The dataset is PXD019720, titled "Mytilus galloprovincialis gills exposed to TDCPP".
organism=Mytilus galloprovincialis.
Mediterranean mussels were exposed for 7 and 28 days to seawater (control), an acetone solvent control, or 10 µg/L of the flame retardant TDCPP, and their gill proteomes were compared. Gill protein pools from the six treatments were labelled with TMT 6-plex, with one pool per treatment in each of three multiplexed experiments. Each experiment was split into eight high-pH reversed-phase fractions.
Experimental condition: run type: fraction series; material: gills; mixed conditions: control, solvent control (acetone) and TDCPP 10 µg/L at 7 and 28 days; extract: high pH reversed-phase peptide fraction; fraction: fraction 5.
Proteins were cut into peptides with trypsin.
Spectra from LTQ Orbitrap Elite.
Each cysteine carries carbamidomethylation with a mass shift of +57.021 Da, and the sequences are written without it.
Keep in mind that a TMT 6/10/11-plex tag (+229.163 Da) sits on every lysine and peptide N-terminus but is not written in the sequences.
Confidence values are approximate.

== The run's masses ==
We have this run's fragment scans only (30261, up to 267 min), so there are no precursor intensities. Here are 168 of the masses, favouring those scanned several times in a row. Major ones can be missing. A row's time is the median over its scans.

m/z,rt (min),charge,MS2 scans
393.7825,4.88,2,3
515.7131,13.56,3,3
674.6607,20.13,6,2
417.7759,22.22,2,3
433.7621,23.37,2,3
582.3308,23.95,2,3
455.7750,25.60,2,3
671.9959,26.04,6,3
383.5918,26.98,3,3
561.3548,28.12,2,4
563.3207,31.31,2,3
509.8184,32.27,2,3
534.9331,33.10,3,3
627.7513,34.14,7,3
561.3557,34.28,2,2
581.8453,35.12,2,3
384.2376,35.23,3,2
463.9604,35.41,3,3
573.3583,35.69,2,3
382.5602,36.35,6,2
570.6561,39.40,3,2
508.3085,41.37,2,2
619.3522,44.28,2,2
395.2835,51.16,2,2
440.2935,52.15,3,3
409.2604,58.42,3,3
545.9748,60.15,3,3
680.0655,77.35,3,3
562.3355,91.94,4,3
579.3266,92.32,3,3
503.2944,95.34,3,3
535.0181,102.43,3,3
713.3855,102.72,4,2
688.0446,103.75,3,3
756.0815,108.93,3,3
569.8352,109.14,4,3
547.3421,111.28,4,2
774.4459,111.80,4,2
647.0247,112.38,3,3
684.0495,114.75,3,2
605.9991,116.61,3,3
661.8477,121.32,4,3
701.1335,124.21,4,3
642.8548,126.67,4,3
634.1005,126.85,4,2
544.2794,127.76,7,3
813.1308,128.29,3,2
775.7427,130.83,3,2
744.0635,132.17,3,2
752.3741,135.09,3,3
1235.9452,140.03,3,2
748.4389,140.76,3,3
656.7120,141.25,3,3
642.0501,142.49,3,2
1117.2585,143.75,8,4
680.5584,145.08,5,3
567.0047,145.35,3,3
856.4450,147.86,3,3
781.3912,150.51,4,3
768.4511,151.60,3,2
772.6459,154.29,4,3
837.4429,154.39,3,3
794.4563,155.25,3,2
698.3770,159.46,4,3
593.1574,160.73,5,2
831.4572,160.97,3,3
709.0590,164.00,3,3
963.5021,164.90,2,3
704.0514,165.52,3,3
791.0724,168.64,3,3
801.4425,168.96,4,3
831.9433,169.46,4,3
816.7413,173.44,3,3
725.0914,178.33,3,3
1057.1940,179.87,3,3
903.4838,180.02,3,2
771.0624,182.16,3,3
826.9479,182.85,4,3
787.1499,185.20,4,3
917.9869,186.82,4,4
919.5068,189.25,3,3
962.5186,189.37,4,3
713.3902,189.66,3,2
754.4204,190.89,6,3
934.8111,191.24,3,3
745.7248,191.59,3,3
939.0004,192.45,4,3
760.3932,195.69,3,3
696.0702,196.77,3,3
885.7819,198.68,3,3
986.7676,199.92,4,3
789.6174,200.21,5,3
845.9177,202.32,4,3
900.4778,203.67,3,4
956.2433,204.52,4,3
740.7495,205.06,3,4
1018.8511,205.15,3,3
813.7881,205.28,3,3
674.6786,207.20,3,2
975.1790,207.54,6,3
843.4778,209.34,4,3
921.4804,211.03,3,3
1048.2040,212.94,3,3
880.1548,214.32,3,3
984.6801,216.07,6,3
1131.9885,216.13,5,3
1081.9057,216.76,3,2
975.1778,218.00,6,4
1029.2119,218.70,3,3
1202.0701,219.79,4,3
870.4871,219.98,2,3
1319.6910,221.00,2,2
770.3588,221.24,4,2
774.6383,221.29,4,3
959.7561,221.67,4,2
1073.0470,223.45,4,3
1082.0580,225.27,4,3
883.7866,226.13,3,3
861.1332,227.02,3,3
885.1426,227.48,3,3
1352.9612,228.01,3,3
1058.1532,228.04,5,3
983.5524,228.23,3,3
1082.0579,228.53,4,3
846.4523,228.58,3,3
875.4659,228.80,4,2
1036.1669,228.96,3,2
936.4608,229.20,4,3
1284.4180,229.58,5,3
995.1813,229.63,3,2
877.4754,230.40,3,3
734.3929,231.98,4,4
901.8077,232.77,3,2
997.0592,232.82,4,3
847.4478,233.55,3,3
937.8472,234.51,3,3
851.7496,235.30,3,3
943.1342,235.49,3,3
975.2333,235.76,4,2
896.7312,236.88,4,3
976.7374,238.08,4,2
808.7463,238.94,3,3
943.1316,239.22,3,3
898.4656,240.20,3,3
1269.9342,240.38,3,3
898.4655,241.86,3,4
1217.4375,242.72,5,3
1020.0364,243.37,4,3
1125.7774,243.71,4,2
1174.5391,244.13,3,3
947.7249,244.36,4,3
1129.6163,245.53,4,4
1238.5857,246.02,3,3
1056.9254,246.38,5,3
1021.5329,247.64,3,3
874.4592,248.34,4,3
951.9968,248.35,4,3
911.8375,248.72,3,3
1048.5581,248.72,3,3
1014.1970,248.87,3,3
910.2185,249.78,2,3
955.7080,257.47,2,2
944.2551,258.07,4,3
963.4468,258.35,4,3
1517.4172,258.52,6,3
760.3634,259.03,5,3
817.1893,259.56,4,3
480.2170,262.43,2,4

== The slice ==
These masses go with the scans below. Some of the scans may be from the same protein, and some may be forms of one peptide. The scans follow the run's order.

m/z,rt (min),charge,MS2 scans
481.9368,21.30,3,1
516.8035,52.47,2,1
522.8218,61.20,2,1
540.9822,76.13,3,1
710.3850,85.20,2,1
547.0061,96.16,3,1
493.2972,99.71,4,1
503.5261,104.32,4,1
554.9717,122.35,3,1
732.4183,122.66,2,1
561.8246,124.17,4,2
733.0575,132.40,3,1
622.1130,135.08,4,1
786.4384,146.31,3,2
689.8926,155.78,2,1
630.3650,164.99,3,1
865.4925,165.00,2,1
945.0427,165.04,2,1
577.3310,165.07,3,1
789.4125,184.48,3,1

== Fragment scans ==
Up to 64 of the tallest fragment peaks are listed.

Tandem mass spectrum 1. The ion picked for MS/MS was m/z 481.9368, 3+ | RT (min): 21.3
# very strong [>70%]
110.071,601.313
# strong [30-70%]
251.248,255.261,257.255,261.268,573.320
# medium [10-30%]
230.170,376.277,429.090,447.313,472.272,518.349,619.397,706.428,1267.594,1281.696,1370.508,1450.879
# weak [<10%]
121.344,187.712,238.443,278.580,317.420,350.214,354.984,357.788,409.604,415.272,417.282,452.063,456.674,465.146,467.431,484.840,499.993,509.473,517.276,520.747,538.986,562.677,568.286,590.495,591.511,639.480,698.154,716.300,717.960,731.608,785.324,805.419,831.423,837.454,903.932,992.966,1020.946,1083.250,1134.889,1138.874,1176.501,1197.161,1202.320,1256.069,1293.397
Suggested sequence: NAGEHSTAAK
P(correct): 99%
Source protein: DED domain-containing protein (MGAL_10B076022, A0A8B6HHA3)
Peak annotations: 110.071 is Imm-H | 230.170 is cleaved tag | 376.277 is y1 | 447.313 is y2 | 472.272 is b3 | 518.349 is y3 | 573.320 is a4 | 601.313 is b4 | 619.397 is y4 | 706.428 is y5

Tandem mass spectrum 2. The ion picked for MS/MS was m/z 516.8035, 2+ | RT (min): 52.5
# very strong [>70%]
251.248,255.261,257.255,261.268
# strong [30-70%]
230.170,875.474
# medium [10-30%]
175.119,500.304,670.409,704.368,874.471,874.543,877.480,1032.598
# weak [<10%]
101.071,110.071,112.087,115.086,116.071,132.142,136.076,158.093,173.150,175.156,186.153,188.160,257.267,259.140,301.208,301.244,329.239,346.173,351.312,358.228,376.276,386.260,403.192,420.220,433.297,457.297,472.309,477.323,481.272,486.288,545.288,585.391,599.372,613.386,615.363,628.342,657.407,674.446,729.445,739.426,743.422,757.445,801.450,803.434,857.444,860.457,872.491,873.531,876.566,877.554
Suggested sequence: VGNIGSTR
P(correct): 99%
Source protein: Chitin synthase (MGAL_10B070611, A0A8B6FB78)
Peak annotations: 112.087 is Imm-R-NH3 | 158.093 is y1-NH3 | 175.119 is y1 | 230.170 is cleaved tag | 259.140 is y2-NH3 | 301.244 is a1 | 329.239 is b1 | 346.173 is y3-NH3 | 386.260 is b2 | 403.192 is y4-NH3 | 420.220 is y4 | 472.309 is a3 | 500.304 is b3 | 585.391 is a4 | 613.386 is b4 | 670.409 is b5 | 704.368 is y7 | 729.445 is a6 | 739.426 is b6-H2O | 757.445 is b6 | 1032.598 is prec

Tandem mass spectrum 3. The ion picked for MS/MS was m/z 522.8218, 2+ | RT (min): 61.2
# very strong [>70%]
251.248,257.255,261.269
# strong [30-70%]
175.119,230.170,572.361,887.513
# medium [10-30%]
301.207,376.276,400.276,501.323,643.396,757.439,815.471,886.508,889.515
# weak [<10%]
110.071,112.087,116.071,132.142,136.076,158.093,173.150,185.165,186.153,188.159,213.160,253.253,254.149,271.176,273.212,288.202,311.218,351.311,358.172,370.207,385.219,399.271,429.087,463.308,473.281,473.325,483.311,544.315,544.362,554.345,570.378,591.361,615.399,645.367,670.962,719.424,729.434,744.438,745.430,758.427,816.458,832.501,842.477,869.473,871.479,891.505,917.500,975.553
Suggested sequence: AVTAANLR
P(correct): 99%
Source protein: DED domain-containing protein (MGAL_10B076022, A0A8B6HHA3)
Peak annotations: 112.087 is Imm-R-NH3 | 158.093 is y1-NH3 | 175.119 is y1 | 230.170 is cleaved tag | 271.176 is y2-NH3 | 273.212 is a1 | 288.202 is y2 | 301.207 is b1 | 358.172 is internal TAAN | 370.207 is internal AANL | 385.219 is y3-NH3 | 400.276 is b2 | 473.281 is y4 | 473.325 is a3 | 483.311 is b3-H2O | 501.323 is b3 | 544.315 is y5 | 544.362 is a4 | 554.345 is b4-H2O | 572.361 is b4 | 615.399 is a5 | 643.396 is b5 | 645.367 is y6 | 744.438 is y7 | 757.439 is b6

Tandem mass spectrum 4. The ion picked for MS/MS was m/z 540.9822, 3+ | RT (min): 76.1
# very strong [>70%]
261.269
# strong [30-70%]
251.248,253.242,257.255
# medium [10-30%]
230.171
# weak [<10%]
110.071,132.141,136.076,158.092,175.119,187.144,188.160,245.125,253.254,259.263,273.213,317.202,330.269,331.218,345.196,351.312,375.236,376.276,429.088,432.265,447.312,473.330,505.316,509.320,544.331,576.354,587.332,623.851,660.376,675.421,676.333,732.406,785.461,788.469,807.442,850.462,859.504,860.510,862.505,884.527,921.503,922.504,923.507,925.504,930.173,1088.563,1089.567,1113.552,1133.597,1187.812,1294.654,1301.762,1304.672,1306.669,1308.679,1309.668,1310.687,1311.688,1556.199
Suggested sequence: TTLDKNDLSR
P(correct): 90%
Source protein: AFG3 family protein (MGAL_10B040840, A0A8B6DJM9)
Peak annotations: 158.092 is y1-NH3 | 175.119 is y1 | 230.171 is cleaved tag | 245.125 is y2-NH3 | 331.218 is b1 | 375.236 is y3 | 432.265 is b2 | 509.320 is b5 2+ | 623.851 is b7 2+ | 660.376 is b4

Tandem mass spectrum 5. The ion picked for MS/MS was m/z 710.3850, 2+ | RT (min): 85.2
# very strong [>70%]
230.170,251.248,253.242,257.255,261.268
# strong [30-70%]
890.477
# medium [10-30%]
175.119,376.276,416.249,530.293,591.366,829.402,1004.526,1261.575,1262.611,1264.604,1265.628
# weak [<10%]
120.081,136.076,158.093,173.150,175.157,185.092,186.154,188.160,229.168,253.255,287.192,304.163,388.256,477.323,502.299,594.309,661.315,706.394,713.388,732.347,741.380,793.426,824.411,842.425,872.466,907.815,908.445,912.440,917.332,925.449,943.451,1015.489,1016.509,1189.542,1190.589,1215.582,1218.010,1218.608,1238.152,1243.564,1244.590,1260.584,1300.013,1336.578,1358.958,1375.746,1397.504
Suggested sequence: WNPSDNTK
P(correct): 99%
Source protein: Echinoderm microtubule-associated protein-like 6 (MGAL_10B049191, A0A8B6BJR3)
Peak annotations: 230.170 is cleaved tag | 376.276 is y1 | 388.256 is a1 | 416.249 is b1 | 477.323 is y2 | 502.299 is a2 | 530.293 is b2 | 591.366 is y3 | 706.394 is y4 | 793.426 is y5 | 829.402 is b5 | 872.466 is y6-H2O | 890.477 is y6 | 943.451 is b6 | 1004.526 is y7

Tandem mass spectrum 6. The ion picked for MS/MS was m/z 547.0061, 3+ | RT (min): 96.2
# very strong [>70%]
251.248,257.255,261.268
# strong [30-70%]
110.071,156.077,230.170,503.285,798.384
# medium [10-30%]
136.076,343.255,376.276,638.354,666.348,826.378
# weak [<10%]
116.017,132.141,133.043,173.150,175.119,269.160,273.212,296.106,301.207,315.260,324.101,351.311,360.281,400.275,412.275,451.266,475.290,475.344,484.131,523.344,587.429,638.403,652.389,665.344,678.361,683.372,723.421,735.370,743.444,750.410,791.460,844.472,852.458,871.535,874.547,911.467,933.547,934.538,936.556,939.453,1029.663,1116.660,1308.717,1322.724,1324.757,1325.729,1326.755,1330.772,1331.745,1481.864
Suggested sequence: KSIEAEFK
P(correct): 90%
Source protein: long-chain-fatty-acid--CoA ligase (MGAL_10B058556, A0A8B6EWM2)
Peak annotations: 230.170 is cleaved tag | 376.276 is y1 | 523.344 is y2 | 587.429 is b1 | 652.389 is y3 | 723.421 is y4 | 852.458 is y5 | 1116.660 is b6

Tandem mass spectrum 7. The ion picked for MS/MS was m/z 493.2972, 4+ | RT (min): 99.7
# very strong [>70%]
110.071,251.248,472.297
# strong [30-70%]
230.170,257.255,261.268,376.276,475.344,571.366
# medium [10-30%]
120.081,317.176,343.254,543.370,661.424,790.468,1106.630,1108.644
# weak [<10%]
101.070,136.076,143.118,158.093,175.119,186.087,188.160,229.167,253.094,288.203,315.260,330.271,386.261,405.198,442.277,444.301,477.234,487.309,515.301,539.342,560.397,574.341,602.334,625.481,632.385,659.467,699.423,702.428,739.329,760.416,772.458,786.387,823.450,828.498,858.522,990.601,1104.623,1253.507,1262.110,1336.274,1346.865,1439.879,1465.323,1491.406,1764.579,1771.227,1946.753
Suggested sequence: LEVHDKEWVK
P(correct): 99%
Source protein: AFG3 family protein (MGAL_10B040840, A0A8B6DJM9)
Peak annotations: 110.071 is Imm-H | 230.170 is cleaved tag | 253.094 is internal HD | 315.260 is a1 | 343.254 is b1 | 376.276 is y1 | 444.301 is a2 | 472.297 is b2 | 475.344 is y2 | 487.309 is internal KE | 543.370 is a3 | 571.366 is b3 | 602.334 is internal DKE | 661.424 is y3 | 772.458 is y4-H2O | 790.468 is y4 | 823.450 is b5

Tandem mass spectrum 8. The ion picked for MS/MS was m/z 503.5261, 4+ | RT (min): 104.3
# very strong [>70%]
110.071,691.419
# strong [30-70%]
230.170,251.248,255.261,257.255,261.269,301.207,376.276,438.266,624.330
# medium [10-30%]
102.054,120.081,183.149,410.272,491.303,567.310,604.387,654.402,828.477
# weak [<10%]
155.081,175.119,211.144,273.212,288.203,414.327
Suggested sequence: AHEGPLFAMHSLDK
P(correct): 99%
Source protein: Echinoderm microtubule-associated protein-like 6 (MGAL_10B049191, A0A8B6BJR3)
Peak annotations: 102.054 is Imm-E | 110.071 is Imm-H | 120.081 is Imm-F | 155.081 is internal GP | 183.149 is internal PL-CO | 211.144 is internal PL | 230.170 is cleaved tag | 273.212 is a1 | 301.207 is b1 | 376.276 is y1 | 410.272 is a2 | 438.266 is b2 | 491.303 is y2 | 567.310 is b3 | 604.387 is y3 | 624.330 is b4 | 691.419 is y4 | 828.477 is y5

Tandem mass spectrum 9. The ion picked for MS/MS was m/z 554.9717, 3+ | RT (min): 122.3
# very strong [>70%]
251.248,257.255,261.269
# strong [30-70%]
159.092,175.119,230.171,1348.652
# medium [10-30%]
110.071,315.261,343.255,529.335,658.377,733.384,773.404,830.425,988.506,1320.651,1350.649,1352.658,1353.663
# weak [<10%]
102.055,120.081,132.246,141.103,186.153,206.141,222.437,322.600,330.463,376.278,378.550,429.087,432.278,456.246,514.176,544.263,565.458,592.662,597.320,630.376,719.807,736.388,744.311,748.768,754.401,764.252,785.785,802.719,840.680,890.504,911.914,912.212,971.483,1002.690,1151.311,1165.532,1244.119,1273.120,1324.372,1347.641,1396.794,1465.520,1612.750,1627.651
Suggested sequence: LWEDGWKDR
P(correct): 99%
Source protein: 5'-3' exoribonuclease (MGAL_10B029655, A0A8B6HRC5)
Peak annotations: 102.055 is Imm-E | 159.092 is Imm-W | 175.119 is y1 | 230.171 is cleaved tag | 315.261 is a1 | 343.255 is b1 | 529.335 is b2 | 630.376 is a3 | 658.377 is b3 | 736.388 is b8-NH3 2+ | 773.404 is b4 | 830.425 is b5 | 890.504 is y5 | 988.506 is y6-NH3 | 1320.651 is y8

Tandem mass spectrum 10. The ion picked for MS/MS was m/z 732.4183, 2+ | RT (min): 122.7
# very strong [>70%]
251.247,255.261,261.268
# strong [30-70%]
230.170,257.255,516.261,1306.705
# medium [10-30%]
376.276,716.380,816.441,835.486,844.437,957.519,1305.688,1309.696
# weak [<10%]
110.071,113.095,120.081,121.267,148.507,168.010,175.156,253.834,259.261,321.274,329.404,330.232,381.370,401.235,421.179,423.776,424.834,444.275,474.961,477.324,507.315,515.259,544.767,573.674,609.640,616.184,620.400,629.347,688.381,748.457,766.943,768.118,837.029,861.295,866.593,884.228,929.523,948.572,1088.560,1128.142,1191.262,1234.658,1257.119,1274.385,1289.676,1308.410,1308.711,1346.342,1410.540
Suggested sequence: GNDLSQLMK
P(correct): 99%
Source protein: UDP-glucose:glycoprotein glucosyltransferase (MGAL_10B055210, A0A8B6CDP2)
Peak annotations: 230.170 is cleaved tag | 376.276 is y1 | 401.235 is b2 | 507.315 is y2 | 516.261 is b3 | 620.400 is y3 | 629.347 is b4 | 688.381 is a5 | 716.380 is b5 | 748.457 is y4 | 816.441 is a6 | 835.486 is y5 | 844.437 is b6 | 929.523 is a7 | 948.572 is y6 | 957.519 is b7 | 1088.560 is b8

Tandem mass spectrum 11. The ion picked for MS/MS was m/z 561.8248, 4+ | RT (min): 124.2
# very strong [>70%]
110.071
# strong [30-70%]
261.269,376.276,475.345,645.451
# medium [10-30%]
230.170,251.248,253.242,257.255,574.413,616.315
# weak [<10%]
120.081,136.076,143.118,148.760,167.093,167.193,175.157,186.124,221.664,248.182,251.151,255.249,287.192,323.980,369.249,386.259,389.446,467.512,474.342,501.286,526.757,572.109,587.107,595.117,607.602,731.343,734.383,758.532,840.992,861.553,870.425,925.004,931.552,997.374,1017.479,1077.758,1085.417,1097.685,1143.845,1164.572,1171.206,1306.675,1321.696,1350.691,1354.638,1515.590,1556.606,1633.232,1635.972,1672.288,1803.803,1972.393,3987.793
Suggested sequence: GVDDDRFITTHLAVVK
P(correct): 99%
Source protein: DED domain-containing protein (MGAL_10B076022, A0A8B6HHA3)
Peak annotations: 110.071 is Imm-H | 120.081 is Imm-F | 230.170 is cleaved tag | 251.151 is internal HL | 287.192 is b1 | 376.276 is y1 | 386.259 is b2 | 475.345 is y2 | 501.286 is b3 | 574.413 is y3 | 616.315 is b4 | 645.451 is y4 | 731.343 is b5 | 758.532 is y5 | 870.425 is b6-NH3 | 1017.479 is b7-NH3 | 1097.685 is y8

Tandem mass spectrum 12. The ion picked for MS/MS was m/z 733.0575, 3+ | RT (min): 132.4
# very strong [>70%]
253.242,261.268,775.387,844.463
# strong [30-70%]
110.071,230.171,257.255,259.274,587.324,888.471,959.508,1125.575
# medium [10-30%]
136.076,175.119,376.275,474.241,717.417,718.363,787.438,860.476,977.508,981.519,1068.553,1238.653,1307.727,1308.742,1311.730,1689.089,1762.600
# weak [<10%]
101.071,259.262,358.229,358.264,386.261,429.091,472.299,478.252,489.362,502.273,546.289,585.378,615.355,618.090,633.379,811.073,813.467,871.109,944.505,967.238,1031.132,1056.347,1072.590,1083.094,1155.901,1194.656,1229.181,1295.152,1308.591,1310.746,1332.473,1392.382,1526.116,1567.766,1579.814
Suggested sequence: EDLMGLAIGSHGATIQQAR
P(correct): 99%
Source protein: Fragile X mental retardation protein (MGAL_10B073588, A0A8B6G7G7)
Peak annotations: 101.071 is Imm-Q | 110.071 is Imm-H | 175.119 is y1 | 230.171 is cleaved tag | 474.241 is b2 | 502.273 is y4 | 587.324 is b3 | 615.355 is y5 | 718.363 is b4 | 775.387 is b5 | 787.438 is y7 | 844.463 is y8 | 860.476 is a6 | 888.471 is b6 | 959.508 is b7 | 981.519 is y9 | 1068.553 is y10 | 1072.590 is b8 | 1125.575 is y11 | 1238.653 is y12

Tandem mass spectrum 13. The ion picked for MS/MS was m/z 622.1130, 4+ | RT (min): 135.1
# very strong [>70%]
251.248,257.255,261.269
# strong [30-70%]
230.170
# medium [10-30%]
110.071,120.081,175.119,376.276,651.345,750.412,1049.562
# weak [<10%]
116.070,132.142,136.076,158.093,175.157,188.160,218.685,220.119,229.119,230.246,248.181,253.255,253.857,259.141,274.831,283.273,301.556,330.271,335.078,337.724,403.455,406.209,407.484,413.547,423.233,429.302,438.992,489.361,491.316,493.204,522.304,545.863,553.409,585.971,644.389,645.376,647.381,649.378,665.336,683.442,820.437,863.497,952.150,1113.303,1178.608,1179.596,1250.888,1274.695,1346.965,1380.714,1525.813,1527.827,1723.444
Suggested sequence: KTDFKEGEIVEVFTR
P(correct): 99%
Source protein: Fragile X mental retardation protein (MGAL_10B073588, A0A8B6G7G7)
Peak annotations: 120.081 is Imm-F | 158.093 is y1-NH3 | 175.119 is y1 | 230.170 is cleaved tag | 259.141 is y2-NH3 | 406.209 is y3-NH3 | 423.233 is y3 | 522.304 is y4 | 651.345 is y5 | 750.412 is y6 | 863.497 is y7 | 1049.562 is y9 | 1178.608 is y10

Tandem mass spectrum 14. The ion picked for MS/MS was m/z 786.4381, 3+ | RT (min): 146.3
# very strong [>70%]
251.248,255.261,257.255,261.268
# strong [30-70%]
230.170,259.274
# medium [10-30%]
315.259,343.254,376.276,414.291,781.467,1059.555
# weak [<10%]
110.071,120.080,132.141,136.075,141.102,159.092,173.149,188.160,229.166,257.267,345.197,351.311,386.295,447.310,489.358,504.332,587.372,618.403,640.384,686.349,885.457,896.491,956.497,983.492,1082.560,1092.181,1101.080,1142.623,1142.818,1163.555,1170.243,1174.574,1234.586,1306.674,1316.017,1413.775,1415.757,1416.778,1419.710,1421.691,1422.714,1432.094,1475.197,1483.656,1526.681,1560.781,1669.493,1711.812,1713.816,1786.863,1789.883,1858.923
Suggested sequence: IAPEWKDYDYEIK
P(correct): 99%
Source protein: UDP-glucose:glycoprotein glucosyltransferase (MGAL_10B055210, A0A8B6CDP2)
Peak annotations: 136.075 is Imm-Y | 159.092 is Imm-W | 230.170 is cleaved tag | 315.259 is a1 | 343.254 is b1 | 376.276 is y1 | 386.295 is a2 | 414.291 is b2 | 489.358 is y2 | 618.403 is y3 | 640.384 is b4 | 781.467 is y4 | 896.491 is y5 | 1059.555 is y6 | 1174.574 is y7

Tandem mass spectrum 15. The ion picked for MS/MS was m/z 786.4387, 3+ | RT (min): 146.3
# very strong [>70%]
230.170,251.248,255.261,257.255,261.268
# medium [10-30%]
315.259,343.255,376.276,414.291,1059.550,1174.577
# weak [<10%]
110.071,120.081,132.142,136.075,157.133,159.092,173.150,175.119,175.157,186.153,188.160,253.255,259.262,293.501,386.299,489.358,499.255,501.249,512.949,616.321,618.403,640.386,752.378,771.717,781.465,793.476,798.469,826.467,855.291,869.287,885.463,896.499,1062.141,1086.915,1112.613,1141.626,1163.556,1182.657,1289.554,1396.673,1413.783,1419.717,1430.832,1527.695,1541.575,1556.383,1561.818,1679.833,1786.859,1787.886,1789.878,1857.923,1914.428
The same precursor as scan 14 and at about the same time. Shared peaks include that scan's b4, y1, y2, y3, y4, y5, y6 and y7.
Suggested sequence: IAPEWKDYDYEIK
P(correct): 99%
Source protein: UDP-glucose:glycoprotein glucosyltransferase (MGAL_10B055210, A0A8B6CDP2)
Peak annotations: 136.075 is Imm-Y | 159.092 is Imm-W | 230.170 is cleaved tag | 315.259 is a1 | 343.255 is b1 | 376.276 is y1 | 386.299 is a2 | 414.291 is b2 | 489.358 is y2 | 616.321 is y10 3+ | 618.403 is y3 | 640.386 is b4 | 781.465 is y4 | 798.469 is a5 | 826.467 is b5 | 896.499 is y5 | 1059.550 is y6 | 1174.577 is y7

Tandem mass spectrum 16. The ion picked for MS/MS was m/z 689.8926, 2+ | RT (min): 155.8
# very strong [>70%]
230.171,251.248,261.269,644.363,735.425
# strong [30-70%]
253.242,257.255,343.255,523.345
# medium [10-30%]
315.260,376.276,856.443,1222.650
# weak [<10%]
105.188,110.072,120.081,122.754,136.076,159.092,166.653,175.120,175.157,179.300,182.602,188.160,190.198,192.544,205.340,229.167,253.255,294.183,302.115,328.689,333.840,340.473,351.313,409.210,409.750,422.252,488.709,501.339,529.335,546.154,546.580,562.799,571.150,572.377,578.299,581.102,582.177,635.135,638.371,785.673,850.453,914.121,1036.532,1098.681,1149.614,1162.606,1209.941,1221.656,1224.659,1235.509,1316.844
Suggested sequence: LWDPDFK
P(correct): 99%
Source protein: Echinoderm microtubule-associated protein-like 6 (MGAL_10B049191, A0A8B6BJR3)
Peak annotations: 120.081 is Imm-F | 159.092 is Imm-W | 230.171 is cleaved tag | 315.260 is a1 | 343.255 is b1 | 376.276 is y1 | 501.339 is a2 | 523.345 is y2 | 529.335 is b2 | 638.371 is y3 | 644.363 is b3 | 735.425 is y4 | 850.453 is y5 | 856.443 is b5 | 1036.532 is y6

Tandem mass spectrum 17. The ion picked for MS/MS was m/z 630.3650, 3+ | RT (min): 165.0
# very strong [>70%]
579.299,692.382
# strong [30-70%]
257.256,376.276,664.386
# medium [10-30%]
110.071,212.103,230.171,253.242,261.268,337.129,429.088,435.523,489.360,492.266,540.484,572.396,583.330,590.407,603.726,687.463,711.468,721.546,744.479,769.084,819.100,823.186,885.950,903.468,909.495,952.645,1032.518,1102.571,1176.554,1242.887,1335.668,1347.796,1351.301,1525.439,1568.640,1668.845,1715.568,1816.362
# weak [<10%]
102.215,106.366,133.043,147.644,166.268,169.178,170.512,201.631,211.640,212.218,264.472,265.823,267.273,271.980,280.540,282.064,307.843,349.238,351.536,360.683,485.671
Suggested sequence: DFSIPGGELGPTLK
P(correct): 99%
Source protein: long-chain-fatty-acid--CoA ligase (MGAL_10B048638, A0A8B6BSQ7)
Peak annotations: 212.103 is internal PGG | 230.171 is cleaved tag | 376.276 is y1 | 489.360 is y2 | 492.266 is b2 | 572.396 is y3-H2O | 579.299 is b3 | 590.407 is y3 | 664.386 is a4 | 687.463 is y4 | 692.382 is b4 | 744.479 is y5 | 903.468 is b7 | 1032.518 is b8

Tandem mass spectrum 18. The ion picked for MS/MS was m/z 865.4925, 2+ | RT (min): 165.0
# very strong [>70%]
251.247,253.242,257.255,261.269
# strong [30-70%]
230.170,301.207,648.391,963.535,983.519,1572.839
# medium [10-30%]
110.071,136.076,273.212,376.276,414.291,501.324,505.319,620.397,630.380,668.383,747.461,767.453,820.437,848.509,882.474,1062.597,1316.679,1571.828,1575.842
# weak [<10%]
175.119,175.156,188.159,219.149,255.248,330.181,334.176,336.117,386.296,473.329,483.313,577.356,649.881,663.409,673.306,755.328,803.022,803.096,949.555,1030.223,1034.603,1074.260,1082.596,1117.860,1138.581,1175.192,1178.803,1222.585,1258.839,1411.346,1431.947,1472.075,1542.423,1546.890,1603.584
Suggested sequence: ALSFVTDVYEK
P(correct): 99%
Source protein: UDP-glucose:glycoprotein glucosyltransferase (MGAL_10B055210, A0A8B6CDP2)
Peak annotations: 136.076 is Imm-Y | 230.170 is cleaved tag | 273.212 is a1 | 301.207 is b1 | 334.176 is internal SFV | 376.276 is y1 | 386.296 is a2 | 414.291 is b2 | 473.329 is a3 | 483.313 is b3-H2O | 501.324 is b3 | 505.319 is y2 | 620.397 is a4 | 630.380 is b4-H2O | 648.391 is b4 | 668.383 is y3 | 747.461 is b5 | 767.453 is y4 | 848.509 is b6 | 882.474 is y5 | 963.535 is b7 | 983.519 is y6 | 1034.603 is a8 | 1062.597 is b8 | 1082.596 is y7

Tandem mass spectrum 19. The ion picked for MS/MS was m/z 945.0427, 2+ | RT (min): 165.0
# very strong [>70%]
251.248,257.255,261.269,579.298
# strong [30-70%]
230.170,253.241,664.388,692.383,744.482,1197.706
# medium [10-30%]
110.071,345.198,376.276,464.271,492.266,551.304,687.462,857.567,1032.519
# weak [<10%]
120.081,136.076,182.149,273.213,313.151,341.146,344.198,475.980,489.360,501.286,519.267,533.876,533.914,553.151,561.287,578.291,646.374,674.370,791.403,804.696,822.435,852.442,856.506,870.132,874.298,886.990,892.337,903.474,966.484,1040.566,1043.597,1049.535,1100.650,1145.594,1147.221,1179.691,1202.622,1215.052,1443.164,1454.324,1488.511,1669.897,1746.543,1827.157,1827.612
The same neutral mass as scan 17, in a different charge state and at about the same time. Shared peaks include that scan's b3, b4, b7, b8, y1, y2, y4 and y5.
Suggested sequence: DFSIPGGELGPTLK
P(correct): 99%
Source protein: long-chain-fatty-acid--CoA ligase (MGAL_10B048638, A0A8B6BSQ7)
Peak annotations: 120.081 is Imm-F | 230.170 is cleaved tag | 341.146 is internal PGGE | 345.198 is b1 | 376.276 is y1 | 464.271 is a2 | 489.360 is y2 | 492.266 is b2 | 551.304 is a3 | 561.287 is b3-H2O | 579.298 is b3 | 664.388 is a4 | 674.370 is b4-H2O | 687.462 is y4 | 692.383 is b4 | 744.482 is y5 | 857.567 is y6 | 903.474 is b7 | 1032.519 is b8 | 1100.650 is y9 | 1179.691 is y10-H2O | 1197.706 is y10 | 1202.622 is b10

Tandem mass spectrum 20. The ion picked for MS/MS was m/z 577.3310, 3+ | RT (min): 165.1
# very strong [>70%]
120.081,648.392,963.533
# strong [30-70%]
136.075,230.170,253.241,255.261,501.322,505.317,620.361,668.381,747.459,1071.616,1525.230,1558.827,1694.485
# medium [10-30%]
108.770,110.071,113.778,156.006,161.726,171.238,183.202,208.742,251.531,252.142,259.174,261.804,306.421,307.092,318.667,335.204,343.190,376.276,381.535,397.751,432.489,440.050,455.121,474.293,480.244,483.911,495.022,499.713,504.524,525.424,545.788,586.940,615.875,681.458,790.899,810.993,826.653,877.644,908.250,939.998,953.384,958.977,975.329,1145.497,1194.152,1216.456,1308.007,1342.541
The same neutral mass as scan 18, in a different charge state and at about the same time. Shared peaks include scan 18's b3, b4, b5, b7, y1, y2 and y3.
Suggested sequence: ALSFVTDVYEK
P(correct): 99%
Source protein: UDP-glucose:glycoprotein glucosyltransferase (MGAL_10B055210, A0A8B6CDP2)
Peak annotations: 120.081 is Imm-F | 136.075 is Imm-Y | 230.170 is cleaved tag | 376.276 is y1 | 501.322 is b3 | 505.317 is y2 | 648.392 is b4 | 668.381 is y3 | 747.459 is b5 | 963.533 is b7

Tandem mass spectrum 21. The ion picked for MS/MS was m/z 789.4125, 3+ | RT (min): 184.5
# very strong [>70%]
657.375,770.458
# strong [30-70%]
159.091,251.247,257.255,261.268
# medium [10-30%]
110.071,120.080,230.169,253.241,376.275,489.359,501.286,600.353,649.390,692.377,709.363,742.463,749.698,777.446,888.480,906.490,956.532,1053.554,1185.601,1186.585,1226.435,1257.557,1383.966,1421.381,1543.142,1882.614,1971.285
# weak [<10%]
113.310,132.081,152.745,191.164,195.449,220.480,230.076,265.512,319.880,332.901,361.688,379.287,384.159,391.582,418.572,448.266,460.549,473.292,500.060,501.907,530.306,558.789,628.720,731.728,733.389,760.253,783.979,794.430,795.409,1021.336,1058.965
Suggested sequence: DGVVGLWNDQFEQCLK
P(correct): 99%
Source protein: Echinoderm microtubule-associated protein-like 6 (MGAL_10B049191, A0A8B6BJR3)
Peak annotations: 120.080 is Imm-F | 159.091 is Imm-W | 230.076 is internal ND | 230.169 is cleaved tag | 376.275 is y1 | 473.292 is a3 | 489.359 is y2 | 501.286 is b3 | 600.353 is b4 | 649.390 is y3 | 657.375 is b5 | 742.463 is a6 | 770.458 is b6 | 777.446 is y4 | 888.480 is y5-H2O | 906.490 is y5 | 956.532 is b7 | 1053.554 is y6 | 1185.601 is b9

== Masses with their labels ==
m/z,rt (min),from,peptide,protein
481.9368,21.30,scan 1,NAGEHSTAAK,DED domain-containing protein (A0A8B6HHA3)
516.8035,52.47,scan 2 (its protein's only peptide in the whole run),VGNIGSTR,Chitin synthase (A0A8B6FB78) (rests on one peptide)
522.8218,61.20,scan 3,AVTAANLR,DED domain-containing protein (A0A8B6HHA3)
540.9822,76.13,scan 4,TTLDKNDLSR,AFG3 family protein (A0A8B6DJM9)
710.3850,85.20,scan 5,WNPSDNTK,Echinoderm microtubule-associated protein-like 6 (A0A8B6BJR3)
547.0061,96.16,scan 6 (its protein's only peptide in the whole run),KSIEAEFK,long-chain-fatty-acid--CoA ligase (A0A8B6EWM2) (rests on one peptide)
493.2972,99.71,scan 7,LEVHDKEWVK,AFG3 family protein (A0A8B6DJM9)
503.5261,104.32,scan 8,AHEGPLFAMHSLDK,Echinoderm microtubule-associated protein-like 6 (A0A8B6BJR3)
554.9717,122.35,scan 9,LWEDGWKDR,5'-3' exoribonuclease (A0A8B6HRC5)
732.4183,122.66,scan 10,GNDLSQLMK,UDP-glucose:glycoprotein glucosyltransferase (A0A8B6CDP2)
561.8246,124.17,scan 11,GVDDDRFITTHLAVVK,DED domain-containing protein (A0A8B6HHA3)
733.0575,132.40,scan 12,EDLMGLAIGSHGATIQQAR,Fragile X mental retardation protein (A0A8B6G7G7)
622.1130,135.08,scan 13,KTDFKEGEIVEVFTR,Fragile X mental retardation protein (A0A8B6G7G7)
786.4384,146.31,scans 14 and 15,IAPEWKDYDYEIK,UDP-glucose:glycoprotein glucosyltransferase (A0A8B6CDP2)
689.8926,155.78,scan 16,LWDPDFK,Echinoderm microtubule-associated protein-like 6 (A0A8B6BJR3)
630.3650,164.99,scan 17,DFSIPGGELGPTLK,long-chain-fatty-acid--CoA ligase (A0A8B6BSQ7)
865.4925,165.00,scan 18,ALSFVTDVYEK,UDP-glucose:glycoprotein glucosyltransferase (A0A8B6CDP2)
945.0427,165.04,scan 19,DFSIPGGELGPTLK,long-chain-fatty-acid--CoA ligase (A0A8B6BSQ7)
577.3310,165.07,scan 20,ALSFVTDVYEK,UDP-glucose:glycoprotein glucosyltransferase (A0A8B6CDP2)
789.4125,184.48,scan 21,DGVVGLWNDQFEQCLK,Echinoderm microtubule-associated protein-like 6 (A0A8B6BJR3)

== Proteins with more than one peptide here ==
- Scans 1, 3 and 11: 3 peptides of DED domain-containing protein (MGAL_10B076022, A0A8B6HHA3). These scans cover residues 507-522, 614-623 and 905-912 of its 1011 residues.
- Scans 4 and 7: 2 peptides of AFG3 family protein (MGAL_10B040840, A0A8B6DJM9). These scans cover residues 170-179 and 478-487 of its 818 residues.
- Scans 5, 8, 16 and 21: 4 peptides of Echinoderm microtubule-associated protein-like 6 (MGAL_10B049191, A0A8B6BJR3). These scans cover residues 142-148, 701-708, 778-791 and 799-814 of its 1720 residues.
- Scans 10, 14, 15, 18 and 20: 3 peptides of UDP-glucose:glycoprotein glucosyltransferase (MGAL_10B055210, A0A8B6CDP2). These scans cover residues 415-423, 551-561 and 1478-1490 of its 1527 residues.
- Scans 12 and 13: 2 peptides of Fragile X mental retardation protein (MGAL_10B073588, A0A8B6G7G7). These scans cover residues 58-72 and 228-246 of its 681 residues.